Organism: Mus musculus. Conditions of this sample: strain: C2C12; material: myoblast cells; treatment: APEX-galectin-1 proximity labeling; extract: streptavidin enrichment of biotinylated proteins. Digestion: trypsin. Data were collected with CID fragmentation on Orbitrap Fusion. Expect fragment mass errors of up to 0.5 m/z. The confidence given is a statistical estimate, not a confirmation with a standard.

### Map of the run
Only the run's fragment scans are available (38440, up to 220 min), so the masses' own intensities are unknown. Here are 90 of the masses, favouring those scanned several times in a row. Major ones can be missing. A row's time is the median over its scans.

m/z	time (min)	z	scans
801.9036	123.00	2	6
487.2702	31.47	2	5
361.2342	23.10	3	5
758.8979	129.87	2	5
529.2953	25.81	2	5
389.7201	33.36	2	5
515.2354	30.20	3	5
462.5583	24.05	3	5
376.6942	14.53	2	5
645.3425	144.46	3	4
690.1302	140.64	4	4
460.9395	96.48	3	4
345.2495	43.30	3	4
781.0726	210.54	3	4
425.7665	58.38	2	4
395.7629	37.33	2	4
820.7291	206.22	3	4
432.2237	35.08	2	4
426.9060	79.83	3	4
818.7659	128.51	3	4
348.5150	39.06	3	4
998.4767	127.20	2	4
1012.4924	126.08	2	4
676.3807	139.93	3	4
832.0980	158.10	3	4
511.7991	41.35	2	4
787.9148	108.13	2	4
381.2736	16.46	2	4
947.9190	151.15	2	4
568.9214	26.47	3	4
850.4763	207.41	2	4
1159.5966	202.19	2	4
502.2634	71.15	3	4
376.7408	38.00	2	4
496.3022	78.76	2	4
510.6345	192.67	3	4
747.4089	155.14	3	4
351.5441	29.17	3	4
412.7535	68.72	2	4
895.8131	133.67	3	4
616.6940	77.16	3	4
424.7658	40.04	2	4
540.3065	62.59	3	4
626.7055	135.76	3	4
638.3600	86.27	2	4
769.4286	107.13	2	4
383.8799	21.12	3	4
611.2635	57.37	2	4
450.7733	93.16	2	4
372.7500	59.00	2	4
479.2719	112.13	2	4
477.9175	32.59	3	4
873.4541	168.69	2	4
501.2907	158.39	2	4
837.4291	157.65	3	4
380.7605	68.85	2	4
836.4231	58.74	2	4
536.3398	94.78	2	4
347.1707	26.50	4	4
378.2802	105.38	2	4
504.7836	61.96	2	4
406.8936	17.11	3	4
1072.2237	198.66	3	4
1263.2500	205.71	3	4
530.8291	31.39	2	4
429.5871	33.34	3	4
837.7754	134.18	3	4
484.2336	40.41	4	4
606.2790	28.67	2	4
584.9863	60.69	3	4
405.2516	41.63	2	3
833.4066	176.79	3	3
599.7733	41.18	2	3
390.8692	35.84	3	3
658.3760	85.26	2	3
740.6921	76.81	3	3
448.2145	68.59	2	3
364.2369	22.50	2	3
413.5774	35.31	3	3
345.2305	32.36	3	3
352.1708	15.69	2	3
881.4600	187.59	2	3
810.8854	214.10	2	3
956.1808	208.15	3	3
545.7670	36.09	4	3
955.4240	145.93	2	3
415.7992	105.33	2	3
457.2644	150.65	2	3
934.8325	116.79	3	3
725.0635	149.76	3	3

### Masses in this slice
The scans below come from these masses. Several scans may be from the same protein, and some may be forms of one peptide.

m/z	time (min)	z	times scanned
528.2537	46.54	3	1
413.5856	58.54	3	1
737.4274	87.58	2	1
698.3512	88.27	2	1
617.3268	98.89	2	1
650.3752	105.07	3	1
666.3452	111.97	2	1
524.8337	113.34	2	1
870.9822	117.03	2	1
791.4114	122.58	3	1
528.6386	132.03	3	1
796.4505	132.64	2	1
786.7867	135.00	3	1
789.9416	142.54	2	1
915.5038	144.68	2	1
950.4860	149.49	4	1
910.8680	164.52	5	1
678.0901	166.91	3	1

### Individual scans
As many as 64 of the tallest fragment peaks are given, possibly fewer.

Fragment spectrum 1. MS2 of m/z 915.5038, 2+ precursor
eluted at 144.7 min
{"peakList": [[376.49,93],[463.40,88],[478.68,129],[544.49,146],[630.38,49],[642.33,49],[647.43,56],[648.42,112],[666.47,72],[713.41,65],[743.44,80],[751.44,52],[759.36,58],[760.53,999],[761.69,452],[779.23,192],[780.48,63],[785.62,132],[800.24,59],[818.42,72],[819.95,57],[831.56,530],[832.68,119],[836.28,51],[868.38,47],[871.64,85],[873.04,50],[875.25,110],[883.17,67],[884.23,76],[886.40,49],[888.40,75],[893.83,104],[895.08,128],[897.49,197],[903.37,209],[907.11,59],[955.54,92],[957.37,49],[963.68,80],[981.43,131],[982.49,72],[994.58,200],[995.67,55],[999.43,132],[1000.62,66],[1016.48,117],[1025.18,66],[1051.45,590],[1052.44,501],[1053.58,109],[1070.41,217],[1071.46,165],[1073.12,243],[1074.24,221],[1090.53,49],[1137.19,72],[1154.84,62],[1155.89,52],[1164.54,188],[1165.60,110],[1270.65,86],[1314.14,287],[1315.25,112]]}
Assigned peaks: 463.40 y2 +SK[TMT6plex]; 760.53 y5 +PSL; 831.56 y6 +A; 994.58 y7 +Y; 1051.45 y8 +G; 1164.54 y9 +I; 713.41 y12++ +GGF; 785.62 y14++ +GS; 779.23 b8; 836.28 b9 +G; 999.43 b10 +Y; 1070.41 b11 +A; 743.44 y5-NH3; 648.42 b7-H2O; 818.42 b9-H2O; 981.43 b10-H2O; 761.69 y5 13C; 832.68 y6 13C; 982.49 b10-H2O 13C; 995.67 y7 13C; 1000.62 b10 13C; 1052.44 y8 13C; 1071.46 b11 13C; 1165.60 y9 13C
Best match: FLGSGGFIGYAPSLSK[TMT6plex] [0.99]

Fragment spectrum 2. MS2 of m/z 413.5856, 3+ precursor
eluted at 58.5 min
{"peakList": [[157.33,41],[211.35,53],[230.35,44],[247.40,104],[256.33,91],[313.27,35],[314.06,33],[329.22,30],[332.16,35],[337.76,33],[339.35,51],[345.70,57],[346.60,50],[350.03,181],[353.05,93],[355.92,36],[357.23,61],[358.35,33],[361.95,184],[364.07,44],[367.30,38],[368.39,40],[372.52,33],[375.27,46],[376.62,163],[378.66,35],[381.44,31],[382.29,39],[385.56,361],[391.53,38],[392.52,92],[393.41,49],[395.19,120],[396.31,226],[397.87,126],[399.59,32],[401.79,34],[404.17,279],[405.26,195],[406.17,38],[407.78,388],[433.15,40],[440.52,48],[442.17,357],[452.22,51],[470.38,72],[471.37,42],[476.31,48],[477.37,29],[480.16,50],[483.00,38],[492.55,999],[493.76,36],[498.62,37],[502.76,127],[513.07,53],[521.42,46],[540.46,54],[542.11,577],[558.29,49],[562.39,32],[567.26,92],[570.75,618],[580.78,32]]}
Assigned peaks: 350.03 y4++; 385.56 y5++ +A; 442.17 y6++ +L; 492.55 y7++ +T; 542.11 y8++ +V; 361.95 y8+++; 570.75 y9++ +G; 157.33 b2 +VG; 256.33 b3 +V; 357.23 b4 +T; 470.38 b5 +L; 407.78 prec-H2O+++
Best match: VGVTLAGHQK[TMT6plex] [0.99]

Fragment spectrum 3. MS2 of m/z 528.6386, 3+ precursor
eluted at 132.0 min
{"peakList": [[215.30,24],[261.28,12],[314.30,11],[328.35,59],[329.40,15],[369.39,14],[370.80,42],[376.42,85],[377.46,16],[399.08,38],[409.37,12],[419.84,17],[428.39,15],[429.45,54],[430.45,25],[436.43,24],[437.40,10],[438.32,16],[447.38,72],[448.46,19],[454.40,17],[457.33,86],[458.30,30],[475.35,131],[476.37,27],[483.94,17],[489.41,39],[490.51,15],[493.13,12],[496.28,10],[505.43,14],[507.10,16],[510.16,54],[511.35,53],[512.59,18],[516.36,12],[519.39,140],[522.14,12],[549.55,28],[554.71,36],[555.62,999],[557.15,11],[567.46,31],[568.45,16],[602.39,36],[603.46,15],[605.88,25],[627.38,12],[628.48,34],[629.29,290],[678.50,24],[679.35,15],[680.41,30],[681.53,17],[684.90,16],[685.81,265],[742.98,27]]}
Assigned peaks: 376.42 y1 +K[TMT6plex]; 555.62 y8++; 629.29 y9++ +F; 685.81 y10++ +L; 742.98 y11++ +D; 215.30 b2 +VD; 475.35 b4 +LF; 457.33 b4-H2O; 377.46 y1 13C; 458.30 b4-H2O 13C; 476.37 b4 13C
Best match: VDLFPTDIGLHK[TMT6plex] [0.98]

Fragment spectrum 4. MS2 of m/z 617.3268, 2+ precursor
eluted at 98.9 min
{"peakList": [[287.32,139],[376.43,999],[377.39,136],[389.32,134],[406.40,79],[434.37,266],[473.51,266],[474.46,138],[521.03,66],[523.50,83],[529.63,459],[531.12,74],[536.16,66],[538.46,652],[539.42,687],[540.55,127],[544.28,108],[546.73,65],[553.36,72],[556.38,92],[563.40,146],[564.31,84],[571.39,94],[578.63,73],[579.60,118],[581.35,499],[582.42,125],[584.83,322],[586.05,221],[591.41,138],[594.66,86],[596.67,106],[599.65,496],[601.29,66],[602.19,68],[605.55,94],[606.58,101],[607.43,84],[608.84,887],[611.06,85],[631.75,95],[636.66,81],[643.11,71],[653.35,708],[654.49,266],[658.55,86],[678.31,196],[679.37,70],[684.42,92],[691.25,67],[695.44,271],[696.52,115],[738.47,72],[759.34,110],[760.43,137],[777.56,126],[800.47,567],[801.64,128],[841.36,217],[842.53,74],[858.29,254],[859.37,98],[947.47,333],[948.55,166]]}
Assigned peaks: 376.43 y1 +K[TMT6plex]; 539.42 y2 +Y; 653.35 y3 +N; 800.47 y4 +F; 947.47 y5 +F; 538.46 y6++ +Q; 287.32 b3 +SAQ; 434.37 b4 +F; 581.35 b5 +F; 695.44 b6 +N; 858.29 b7 +Y; 563.40 b5-H2O; 678.31 b6-NH3; 841.36 b7-NH3; 406.40 a4; 553.36 a5; 377.39 y1 13C; 540.55 y2 13C; 582.42 b5 13C; 654.49 y3 13C; 679.37 b6-NH3 13C; 696.52 b6 13C; 801.64 y4 13C; 842.53 b7-NH3 13C; 859.37 b7 13C; 948.55 y5 13C
Best match: SAQFFNYK[TMT6plex] [0.99]

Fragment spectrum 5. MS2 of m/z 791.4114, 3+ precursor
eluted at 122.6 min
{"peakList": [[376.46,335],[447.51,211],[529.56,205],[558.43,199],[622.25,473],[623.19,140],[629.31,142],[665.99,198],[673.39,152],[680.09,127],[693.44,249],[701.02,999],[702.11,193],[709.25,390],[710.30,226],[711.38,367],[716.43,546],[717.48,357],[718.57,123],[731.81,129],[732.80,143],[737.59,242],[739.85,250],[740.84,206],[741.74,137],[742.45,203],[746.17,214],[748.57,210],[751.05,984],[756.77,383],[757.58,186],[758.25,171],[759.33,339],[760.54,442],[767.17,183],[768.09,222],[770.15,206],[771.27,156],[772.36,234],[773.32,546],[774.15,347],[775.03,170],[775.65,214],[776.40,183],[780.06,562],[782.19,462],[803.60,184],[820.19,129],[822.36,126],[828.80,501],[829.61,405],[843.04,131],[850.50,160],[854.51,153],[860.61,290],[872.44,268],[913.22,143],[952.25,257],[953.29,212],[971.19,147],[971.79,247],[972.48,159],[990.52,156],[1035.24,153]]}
Assigned peaks: 376.46 y1 +K[TMT6plex]; 447.51 y2 +A; 716.43 y5 +PAT; 803.60 y6 +S; 860.61 y7 +G; 768.09 y12++; 828.80 b16++; 913.22 b18++ +PA
Best match: SSNAGHQGVWVFEIGSPATAK[TMT6plex] [0.60] or anything else [0.40]

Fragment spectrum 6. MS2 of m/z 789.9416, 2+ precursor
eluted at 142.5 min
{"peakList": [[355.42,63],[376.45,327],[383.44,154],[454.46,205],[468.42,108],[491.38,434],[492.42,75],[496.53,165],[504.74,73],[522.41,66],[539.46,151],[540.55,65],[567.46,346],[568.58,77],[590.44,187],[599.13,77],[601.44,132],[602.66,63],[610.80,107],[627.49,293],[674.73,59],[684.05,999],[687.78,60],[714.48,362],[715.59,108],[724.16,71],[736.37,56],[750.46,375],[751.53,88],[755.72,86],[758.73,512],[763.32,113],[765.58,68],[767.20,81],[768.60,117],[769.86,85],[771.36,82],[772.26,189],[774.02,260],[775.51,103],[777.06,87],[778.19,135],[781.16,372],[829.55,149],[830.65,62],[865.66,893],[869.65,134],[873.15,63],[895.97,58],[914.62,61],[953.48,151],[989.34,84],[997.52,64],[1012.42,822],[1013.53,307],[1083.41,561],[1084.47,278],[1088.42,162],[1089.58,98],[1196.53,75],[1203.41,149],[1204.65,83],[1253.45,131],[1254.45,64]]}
Assigned peaks: 376.45 y1 +K[TMT6plex]; 491.38 y2 +D; 590.44 y3 +V; 750.46 y4 +C[Carbamidomethyl]; 865.66 y5 +D; 1012.42 y6 +F; 1083.41 y7 +A; 1196.53 y8 +L; 599.13 y8++; 627.49 y9++ +G; 684.05 y10++ +I; 383.44 b4; 496.53 b5 +L; 567.46 b6 +A; 714.48 b7 +F; 829.55 b8 +D; 355.42 a4; 468.42 a5; 539.46 a6; 781.16 prec-H2O++; 492.42 y2 13C; 568.58 b6 13C; 715.59 b7 13C; 751.53 y4 13C; 830.65 b8 13C; 1013.53 y6 13C; 1084.47 y7 13C
Best match: VIIGLAFDC[Carbamidomethyl]VDK[TMT6plex] [0.99]

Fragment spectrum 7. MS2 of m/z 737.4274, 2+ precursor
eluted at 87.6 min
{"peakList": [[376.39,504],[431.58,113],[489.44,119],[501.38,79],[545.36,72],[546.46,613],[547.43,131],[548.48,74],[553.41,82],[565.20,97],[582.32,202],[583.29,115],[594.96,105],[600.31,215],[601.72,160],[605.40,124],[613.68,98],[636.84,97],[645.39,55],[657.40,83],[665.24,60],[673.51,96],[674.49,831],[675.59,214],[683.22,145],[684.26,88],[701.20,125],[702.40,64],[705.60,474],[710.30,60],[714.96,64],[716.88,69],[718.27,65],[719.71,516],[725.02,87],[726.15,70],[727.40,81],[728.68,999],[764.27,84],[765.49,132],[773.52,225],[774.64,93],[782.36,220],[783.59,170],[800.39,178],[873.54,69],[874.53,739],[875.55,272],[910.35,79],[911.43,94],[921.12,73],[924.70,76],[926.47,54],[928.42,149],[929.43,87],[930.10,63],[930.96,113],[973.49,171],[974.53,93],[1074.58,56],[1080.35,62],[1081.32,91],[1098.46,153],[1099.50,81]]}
Assigned peaks: 376.39 y1 +K[TMT6plex]; 489.44 y2 +L; 546.46 y3 +G; 674.49 y4 +Q; 773.52 y5 +V; 874.53 y6 +T; 973.49 y7 +V; 1074.58 y8 +T; 594.96 y9++ +N; 645.39 y10++ +T; 501.38 b5; 600.31 b6 +V; 701.20 b7 +T; 800.39 b8 +V; 928.42 b9 +Q; 1098.46 b11 +GL; 657.40 y4-NH3; 582.32 b6-H2O; 782.36 b8-H2O; 910.35 b9-H2O; 911.43 b9-NH3; 728.68 prec-H2O++; 547.43 y3 13C; 675.59 y4 13C; 702.40 b7 13C; 774.64 y5 13C; 875.55 y6 13C; 929.43 b9 13C; 974.53 y7 13C; 1099.50 b11 13C
Best match: SPTNTVTVQGLK[TMT6plex] [0.99]

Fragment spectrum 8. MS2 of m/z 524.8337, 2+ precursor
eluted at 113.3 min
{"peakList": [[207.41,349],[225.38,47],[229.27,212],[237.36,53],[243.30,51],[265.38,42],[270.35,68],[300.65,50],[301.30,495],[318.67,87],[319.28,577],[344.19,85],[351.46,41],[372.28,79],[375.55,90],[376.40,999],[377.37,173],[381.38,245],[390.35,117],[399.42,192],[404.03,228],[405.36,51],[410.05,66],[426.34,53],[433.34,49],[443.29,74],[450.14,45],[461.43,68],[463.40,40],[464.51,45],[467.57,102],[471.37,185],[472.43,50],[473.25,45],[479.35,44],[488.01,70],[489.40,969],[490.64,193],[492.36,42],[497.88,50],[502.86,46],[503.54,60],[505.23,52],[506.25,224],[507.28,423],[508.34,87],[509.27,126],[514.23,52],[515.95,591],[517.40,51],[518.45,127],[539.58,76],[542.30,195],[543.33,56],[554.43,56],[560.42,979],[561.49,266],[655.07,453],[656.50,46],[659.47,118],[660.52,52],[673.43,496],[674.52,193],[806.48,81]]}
Assigned peaks: 376.40 y1 +K[TMT6plex]; 659.47 y4 +VAI; 806.48 y5 +F; 404.03 y5++; 243.30 b2 +EI; 390.35 b3 +F; 673.43 b6 +VAI; 372.28 b3-H2O; 471.37 b4-H2O or y2-H2O; 489.40 y2 or b4; 560.42 y3 or b5; 515.95 prec-H2O++; 377.37 y1 13C; 660.52 y4 13C; 674.52 b6 13C
Best match: EIFVAIK[TMT6plex] [0.90]

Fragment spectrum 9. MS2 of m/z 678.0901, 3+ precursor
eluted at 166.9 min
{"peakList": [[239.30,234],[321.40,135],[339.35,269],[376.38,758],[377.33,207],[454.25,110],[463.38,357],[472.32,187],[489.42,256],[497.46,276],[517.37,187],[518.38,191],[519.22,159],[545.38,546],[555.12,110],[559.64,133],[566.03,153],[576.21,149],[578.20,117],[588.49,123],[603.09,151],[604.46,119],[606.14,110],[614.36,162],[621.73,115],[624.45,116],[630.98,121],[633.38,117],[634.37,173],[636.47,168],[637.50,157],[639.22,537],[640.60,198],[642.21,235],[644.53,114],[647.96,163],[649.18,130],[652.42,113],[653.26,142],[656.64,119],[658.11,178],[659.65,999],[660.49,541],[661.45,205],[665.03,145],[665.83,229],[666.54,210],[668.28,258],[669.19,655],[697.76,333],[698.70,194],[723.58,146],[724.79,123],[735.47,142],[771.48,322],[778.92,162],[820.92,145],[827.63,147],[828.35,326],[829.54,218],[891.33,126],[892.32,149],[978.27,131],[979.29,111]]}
Assigned peaks: nothing assigned
Best match: no confident match

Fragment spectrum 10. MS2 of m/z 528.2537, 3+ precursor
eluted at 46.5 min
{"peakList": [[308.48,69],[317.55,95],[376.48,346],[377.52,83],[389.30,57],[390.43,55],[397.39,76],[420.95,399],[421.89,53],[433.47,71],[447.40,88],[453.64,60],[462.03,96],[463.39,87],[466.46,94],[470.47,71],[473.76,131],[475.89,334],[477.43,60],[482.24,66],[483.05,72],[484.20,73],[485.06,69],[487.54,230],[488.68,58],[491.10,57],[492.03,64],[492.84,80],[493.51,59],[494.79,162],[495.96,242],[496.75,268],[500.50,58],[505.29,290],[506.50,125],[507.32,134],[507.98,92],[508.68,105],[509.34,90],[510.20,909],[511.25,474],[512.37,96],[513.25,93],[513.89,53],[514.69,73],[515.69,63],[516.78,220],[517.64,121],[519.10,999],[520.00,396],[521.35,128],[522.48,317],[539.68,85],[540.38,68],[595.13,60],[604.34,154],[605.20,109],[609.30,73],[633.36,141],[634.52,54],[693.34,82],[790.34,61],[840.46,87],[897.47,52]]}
Assigned peaks: 376.48 y1 +K[TMT6plex]; 505.29 y2 +E; 633.36 y3 +Q; 491.10 b4; 790.34 b7 +ADL; 475.89 b8++ +C[Carbamidomethyl]; 539.68 b9++ +Q; 604.34 b10++ +E; 522.48 prec-H2O+++; 377.52 y1 13C; 634.52 y3 13C
Best match: DHHTADLC[Carbamidomethyl]QEK[TMT6plex] [0.99]

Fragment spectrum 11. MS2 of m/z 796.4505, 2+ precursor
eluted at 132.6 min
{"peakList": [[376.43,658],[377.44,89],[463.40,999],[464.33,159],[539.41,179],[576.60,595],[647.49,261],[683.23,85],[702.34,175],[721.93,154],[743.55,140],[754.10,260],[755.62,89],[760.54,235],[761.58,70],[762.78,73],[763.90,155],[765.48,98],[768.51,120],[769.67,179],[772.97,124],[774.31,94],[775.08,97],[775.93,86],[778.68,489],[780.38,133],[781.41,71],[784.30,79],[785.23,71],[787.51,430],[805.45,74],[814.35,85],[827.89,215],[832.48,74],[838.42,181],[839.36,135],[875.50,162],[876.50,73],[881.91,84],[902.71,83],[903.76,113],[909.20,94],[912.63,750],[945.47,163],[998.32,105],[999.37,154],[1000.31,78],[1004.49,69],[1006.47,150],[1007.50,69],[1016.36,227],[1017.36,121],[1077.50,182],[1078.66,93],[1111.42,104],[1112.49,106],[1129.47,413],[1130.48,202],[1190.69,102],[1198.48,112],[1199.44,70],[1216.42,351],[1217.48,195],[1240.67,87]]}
Assigned peaks: 376.43 y1 +K[TMT6plex]; 463.40 y2 +S; 576.60 y3 +I; 647.49 y4 +A; 760.54 y5 +L; 875.50 y6 +D; 1006.47 y7 +M; 1077.50 y8 +A; 539.41 y8++; 1190.69 y9 +I; 832.48 b8; 945.47 b9 +L; 1016.36 b10 +A; 1129.47 b11 +I; 1216.42 b12 +S; 743.55 y5-NH3; 814.35 b8-H2O; 1112.49 b11-NH3; 1198.48 b12-H2O; 787.51 prec-H2O++; 377.44 y1 13C; 464.33 y2 13C; 761.58 y5 13C; 876.50 y6 13C; 1007.50 y7 13C; 1017.36 b10 13C; 1078.66 y8 13C; 1130.48 b11 13C; 1199.44 b12-H2O 13C; 1217.48 b12 13C
Best match: TNSVIAMDLAISK[TMT6plex] [0.99]

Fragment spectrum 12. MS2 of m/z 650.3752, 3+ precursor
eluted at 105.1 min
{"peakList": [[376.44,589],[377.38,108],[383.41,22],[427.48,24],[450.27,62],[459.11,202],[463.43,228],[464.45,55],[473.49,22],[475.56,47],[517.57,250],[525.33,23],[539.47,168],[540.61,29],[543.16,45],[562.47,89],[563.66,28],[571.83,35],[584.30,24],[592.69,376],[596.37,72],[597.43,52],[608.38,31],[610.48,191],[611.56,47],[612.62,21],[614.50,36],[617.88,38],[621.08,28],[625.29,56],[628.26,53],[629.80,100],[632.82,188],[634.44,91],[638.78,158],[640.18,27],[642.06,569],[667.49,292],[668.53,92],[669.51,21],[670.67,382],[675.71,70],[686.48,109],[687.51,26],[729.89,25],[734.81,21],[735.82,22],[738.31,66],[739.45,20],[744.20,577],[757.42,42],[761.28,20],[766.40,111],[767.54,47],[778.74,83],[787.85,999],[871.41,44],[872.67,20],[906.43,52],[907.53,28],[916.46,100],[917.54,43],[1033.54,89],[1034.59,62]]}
Assigned peaks: 376.44 y1 +K[TMT6plex]; 463.43 y2 +S; 610.48 y3 +F; 667.49 y4 +G; 766.40 y5 +V; 1033.54 y8 +PAV; 517.57 y8++; 473.49 b2 +K[TMT6plex]D; 916.46 b6; 459.11 b6++; 592.69 b9++ +PAV; 642.06 b10++ +V; 670.67 b11++ +G; 744.20 b12++ +F; 787.85 b13++ +S; 778.74 b13-H2O++; 377.38 y1 13C; 464.45 y2 13C; 611.56 y3 13C; 668.53 y4 13C; 767.54 y5 13C; 917.54 b6 13C; 1034.59 y8 13C
Best match: K[TMT6plex]DESQVPAVVGFSK[TMT6plex] [0.90]

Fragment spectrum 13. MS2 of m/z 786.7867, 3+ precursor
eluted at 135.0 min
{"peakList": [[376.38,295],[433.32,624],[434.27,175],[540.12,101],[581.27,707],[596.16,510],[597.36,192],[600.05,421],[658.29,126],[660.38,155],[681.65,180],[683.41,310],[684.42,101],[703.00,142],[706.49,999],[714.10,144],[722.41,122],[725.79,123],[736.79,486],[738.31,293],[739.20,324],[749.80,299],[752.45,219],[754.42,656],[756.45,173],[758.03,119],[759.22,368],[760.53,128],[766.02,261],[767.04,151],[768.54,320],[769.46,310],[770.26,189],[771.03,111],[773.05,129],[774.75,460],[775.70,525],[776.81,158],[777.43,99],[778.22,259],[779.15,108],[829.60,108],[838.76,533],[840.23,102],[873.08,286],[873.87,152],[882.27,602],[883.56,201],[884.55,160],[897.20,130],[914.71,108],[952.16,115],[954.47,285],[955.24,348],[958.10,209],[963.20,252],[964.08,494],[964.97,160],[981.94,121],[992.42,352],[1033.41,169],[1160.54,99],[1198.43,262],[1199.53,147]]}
Assigned peaks: 376.38 y1 +K[TMT6plex]; 433.32 y2 +G; 596.16 y3 +Y; 683.41 y4 +S; 883.56 y6 +VT; 954.47 y7 +A; 600.05 y9++ +PF; 681.65 y10++ +Y; 756.45 b5; 1160.54 b8 +LQY; 581.27 b8++; 703.00 b10++ +PF; 838.76 b13++ +AVT; 882.27 b14++ +S; 992.42 b16++ +YG; 829.60 b13-H2O++; 873.08 b14-H2O++; 738.31 b11++ or b5-H2O; 434.27 y2 13C; 597.36 y3 13C; 684.42 y4 13C
Best match: K[TMT6plex]VLEGLQYPFAVTSYGK[TMT6plex] [0.90]

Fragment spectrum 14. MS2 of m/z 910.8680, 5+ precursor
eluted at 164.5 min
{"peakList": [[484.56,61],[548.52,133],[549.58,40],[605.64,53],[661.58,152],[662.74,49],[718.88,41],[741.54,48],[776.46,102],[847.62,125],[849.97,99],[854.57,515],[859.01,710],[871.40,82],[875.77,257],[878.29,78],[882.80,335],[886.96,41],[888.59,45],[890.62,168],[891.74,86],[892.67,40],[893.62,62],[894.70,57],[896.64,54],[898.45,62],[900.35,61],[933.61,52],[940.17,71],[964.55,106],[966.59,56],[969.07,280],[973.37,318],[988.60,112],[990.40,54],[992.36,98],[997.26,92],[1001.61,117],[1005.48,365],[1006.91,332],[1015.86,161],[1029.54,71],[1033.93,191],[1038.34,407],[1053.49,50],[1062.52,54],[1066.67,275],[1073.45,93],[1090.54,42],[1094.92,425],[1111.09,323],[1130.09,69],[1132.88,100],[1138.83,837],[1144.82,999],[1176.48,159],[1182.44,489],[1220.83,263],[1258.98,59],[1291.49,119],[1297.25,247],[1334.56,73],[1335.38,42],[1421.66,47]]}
Assigned peaks: nothing assigned
Best match: unassigned

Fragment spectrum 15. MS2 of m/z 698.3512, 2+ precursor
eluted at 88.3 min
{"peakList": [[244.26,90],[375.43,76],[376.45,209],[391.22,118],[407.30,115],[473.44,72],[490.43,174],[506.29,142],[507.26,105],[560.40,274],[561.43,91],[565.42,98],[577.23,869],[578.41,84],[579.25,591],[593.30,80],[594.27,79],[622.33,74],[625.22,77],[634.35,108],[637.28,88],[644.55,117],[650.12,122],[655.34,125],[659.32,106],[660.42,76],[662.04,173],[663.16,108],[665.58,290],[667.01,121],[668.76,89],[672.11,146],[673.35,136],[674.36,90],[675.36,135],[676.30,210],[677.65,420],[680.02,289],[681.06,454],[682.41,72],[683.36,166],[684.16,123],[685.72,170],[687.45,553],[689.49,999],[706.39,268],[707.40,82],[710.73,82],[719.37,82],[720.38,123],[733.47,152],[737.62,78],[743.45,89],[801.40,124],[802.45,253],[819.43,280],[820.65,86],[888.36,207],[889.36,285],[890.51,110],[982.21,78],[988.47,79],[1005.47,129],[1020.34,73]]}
Assigned peaks: 376.45 y1 +K[TMT6plex]; 490.43 y2 +N; 706.39 y4 +ES; 1005.47 y7 +GEL; 244.26 b2 +NE; 391.22 b3 +F; 1020.34 b9; 473.44 y2-NH3; 988.47 y7-NH3; 888.36 b8-H2O; 889.36 b8-NH3; 577.23 b5 or y3; 801.40 b7-H2O or y5-H2O; 802.45 y5-NH3 or b7-NH3; 819.43 y5 or b7; 689.49 prec-H2O++; 707.40 y4 13C; 890.51 b8-NH3 13C
Best match: NEFGELESNK[TMT6plex] [0.99]

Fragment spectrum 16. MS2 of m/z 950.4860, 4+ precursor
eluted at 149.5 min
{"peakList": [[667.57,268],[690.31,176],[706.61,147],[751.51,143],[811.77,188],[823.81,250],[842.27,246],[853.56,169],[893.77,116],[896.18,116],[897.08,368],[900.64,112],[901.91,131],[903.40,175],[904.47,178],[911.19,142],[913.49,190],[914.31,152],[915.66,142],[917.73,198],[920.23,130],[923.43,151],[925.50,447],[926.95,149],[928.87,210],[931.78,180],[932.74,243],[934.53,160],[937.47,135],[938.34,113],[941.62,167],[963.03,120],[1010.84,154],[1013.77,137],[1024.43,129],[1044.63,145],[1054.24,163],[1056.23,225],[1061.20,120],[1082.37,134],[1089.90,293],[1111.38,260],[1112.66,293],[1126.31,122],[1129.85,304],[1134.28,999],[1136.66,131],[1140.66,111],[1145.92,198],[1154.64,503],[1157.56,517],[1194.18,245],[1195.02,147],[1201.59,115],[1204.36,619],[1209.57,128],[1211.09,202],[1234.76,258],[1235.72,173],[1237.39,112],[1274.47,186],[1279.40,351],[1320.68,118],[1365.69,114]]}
Assigned peaks: 937.47 y9; 1024.43 y10 +S; 1111.38 y11 +S; 1274.47 y12 +Y; 1279.40 y22++; 1157.56 y31+++; 1056.23 b17++; 1112.66 b18++ +L; 1194.18 b19++ +Y; 925.50 b22+++ +HYS
Best match: [TMT6plex]-VPQIPYGASVHIEPYTELYHYSSSVITSSSTR selected as M+1 [0.99]

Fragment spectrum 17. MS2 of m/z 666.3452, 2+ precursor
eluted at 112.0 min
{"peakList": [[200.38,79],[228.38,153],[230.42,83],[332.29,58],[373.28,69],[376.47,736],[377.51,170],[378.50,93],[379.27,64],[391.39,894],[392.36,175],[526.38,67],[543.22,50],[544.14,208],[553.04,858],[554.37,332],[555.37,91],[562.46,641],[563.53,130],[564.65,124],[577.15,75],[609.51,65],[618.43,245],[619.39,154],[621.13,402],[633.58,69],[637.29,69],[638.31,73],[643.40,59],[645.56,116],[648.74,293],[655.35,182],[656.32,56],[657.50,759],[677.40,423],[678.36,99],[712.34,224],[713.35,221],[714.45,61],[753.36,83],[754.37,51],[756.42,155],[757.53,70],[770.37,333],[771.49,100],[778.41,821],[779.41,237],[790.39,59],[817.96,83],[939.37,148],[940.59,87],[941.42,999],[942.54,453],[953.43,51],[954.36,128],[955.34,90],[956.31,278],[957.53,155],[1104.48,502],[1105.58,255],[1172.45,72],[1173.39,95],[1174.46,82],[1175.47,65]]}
Assigned peaks: 376.47 y1 +K[TMT6plex]; 562.46 y2 +W; 677.40 y3 +D; 778.41 y4 +T; 941.42 y5 +Y; 1104.48 y6 +Y; 553.04 y6++; 609.51 y7++ +L; 228.38 b2 +NL; 391.39 b3 +Y; 554.37 b4 +Y; 655.35 b5 +T; 770.37 b6 +D; 956.31 b7 +W; 373.28 b3-H2O; 637.29 b5-H2O; 638.31 b5-NH3; 753.36 b6-NH3; 939.37 b7-NH3; 526.38 a4; 657.50 prec-H2O++; 377.51 y1 13C; 392.36 b3 13C; 555.37 b4 13C; 563.53 y2 13C; 656.32 b5 13C; 678.36 y3 13C; 754.37 b6-NH3 13C; 771.49 b6 13C; 779.41 y4 13C; 942.54 y5 13C; 1105.58 y6 13C
Best match: NLYYTDWK[TMT6plex] [0.99]

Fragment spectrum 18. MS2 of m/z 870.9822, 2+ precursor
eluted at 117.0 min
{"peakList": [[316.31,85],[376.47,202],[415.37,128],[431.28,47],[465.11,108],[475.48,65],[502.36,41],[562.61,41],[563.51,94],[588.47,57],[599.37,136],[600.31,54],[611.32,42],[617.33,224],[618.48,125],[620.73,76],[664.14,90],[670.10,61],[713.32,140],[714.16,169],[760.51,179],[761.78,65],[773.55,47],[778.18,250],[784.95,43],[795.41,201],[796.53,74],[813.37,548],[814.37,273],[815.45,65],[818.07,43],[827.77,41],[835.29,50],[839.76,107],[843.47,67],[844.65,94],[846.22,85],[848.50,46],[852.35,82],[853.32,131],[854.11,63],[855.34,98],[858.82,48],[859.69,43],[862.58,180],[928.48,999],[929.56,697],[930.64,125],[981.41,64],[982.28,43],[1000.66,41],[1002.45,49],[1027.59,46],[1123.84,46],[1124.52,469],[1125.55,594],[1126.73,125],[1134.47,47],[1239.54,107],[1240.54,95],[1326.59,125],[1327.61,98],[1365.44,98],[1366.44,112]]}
Assigned peaks: 376.47 y1 +K[TMT6plex]; 475.48 y2 +V; 588.47 y3 +L; 760.51 y5 +GD; 928.48 y7 +PA; 465.11 y7++; 1027.59 y8 +V; 1124.52 y9 +P; 1239.54 y10 +D; 1326.59 y11 +S; 664.14 y11++; 713.32 y12++ +V; 778.18 y13++ +E; 316.31 b3 +SVE; 415.37 b4 +V; 502.36 b5 +S; 617.33 b6 +D; 714.16 b7 +P; 813.37 b8 +V; 981.41 b10 +PA; 1365.44 b14; 599.37 b6-H2O; 795.41 b8-H2O; 600.31 b6-H2O 13C; 796.53 b8-H2O 13C; 814.37 b8 13C; 929.56 y7 13C; 982.28 b10 13C; 1240.54 y10 13C; 1327.61 y11 13C
Best match: SVEVSDPVPAGDLVK[TMT6plex] [0.99]

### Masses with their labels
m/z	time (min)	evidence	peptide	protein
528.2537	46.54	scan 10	DHHTADLC[Carbamidomethyl]QEK[TMT6plex]	Tgm2
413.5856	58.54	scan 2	VGVTLAGHQK[TMT6plex]	Ephb2
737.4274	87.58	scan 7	SPTNTVTVQGLK[TMT6plex]	Ephb2
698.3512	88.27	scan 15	NEFGELESNK[TMT6plex]	Tgm2
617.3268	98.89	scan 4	SAQFFNYK[TMT6plex]	Plod1
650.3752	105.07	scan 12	K[TMT6plex]DESQVPAVVGFSK[TMT6plex]	Nid1
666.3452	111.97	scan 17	NLYYTDWK[TMT6plex]	Nid1
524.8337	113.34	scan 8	EIFVAIK[TMT6plex]	Ephb2
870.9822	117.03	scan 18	SVEVSDPVPAGDLVK[TMT6plex]	Tgm2
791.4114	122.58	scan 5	SSNAGHQGVWVFEIGSPATAK[TMT6plex] (uncertain)	Nid1, if the peptide is right
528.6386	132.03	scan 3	VDLFPTDIGLHK[TMT6plex]	Tgm2
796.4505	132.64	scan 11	TNSVIAMDLAISK[TMT6plex]	Nid1
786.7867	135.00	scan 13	K[TMT6plex]VLEGLQYPFAVTSYGK[TMT6plex]	Nid1
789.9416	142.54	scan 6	VIIGLAFDC[Carbamidomethyl]VDK[TMT6plex]	Nid1
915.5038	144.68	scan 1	FLGSGGFIGYAPSLSK[TMT6plex]	Plod1
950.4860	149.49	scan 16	[TMT6plex]-VPQIPYGASVHIEPYTELYHYSSSVITSSSTR selected as M+1	Nid1
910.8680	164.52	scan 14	unlabelled	-
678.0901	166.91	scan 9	unlabelled	-

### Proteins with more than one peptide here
- Scans 1 and 4: 2 peptides of Procollagen-lysine,2-oxoglutarate 5-dioxygenase 1 (Plod1, Q9R0E2). These scans cover residues 47-54 and 152-167 of its 728 residues.
- Scans 2, 7 and 8: 3 peptides of Ephrin type-B receptor 2 (Ephb2, P54763). These scans cover residues 488-499, 647-653 and 956-965 of its 986 residues.
- Scans 3, 10, 15 and 18: 4 peptides of Protein-glutamine gamma-glutamyltransferase 2 (Tgm2, P21981). These scans cover residues 20-30, 318-327, 634-648 and 651-662 of its 686 residues.
- Scans 6, 11, 12, 13, 16 and 17: 6 peptides of Nidogen-1 (Nid1, P10493). These scans cover residues 210-223, 554-585, 977-988 and 1143-1180 of its 1245 residues. Scan 5 may belong here too.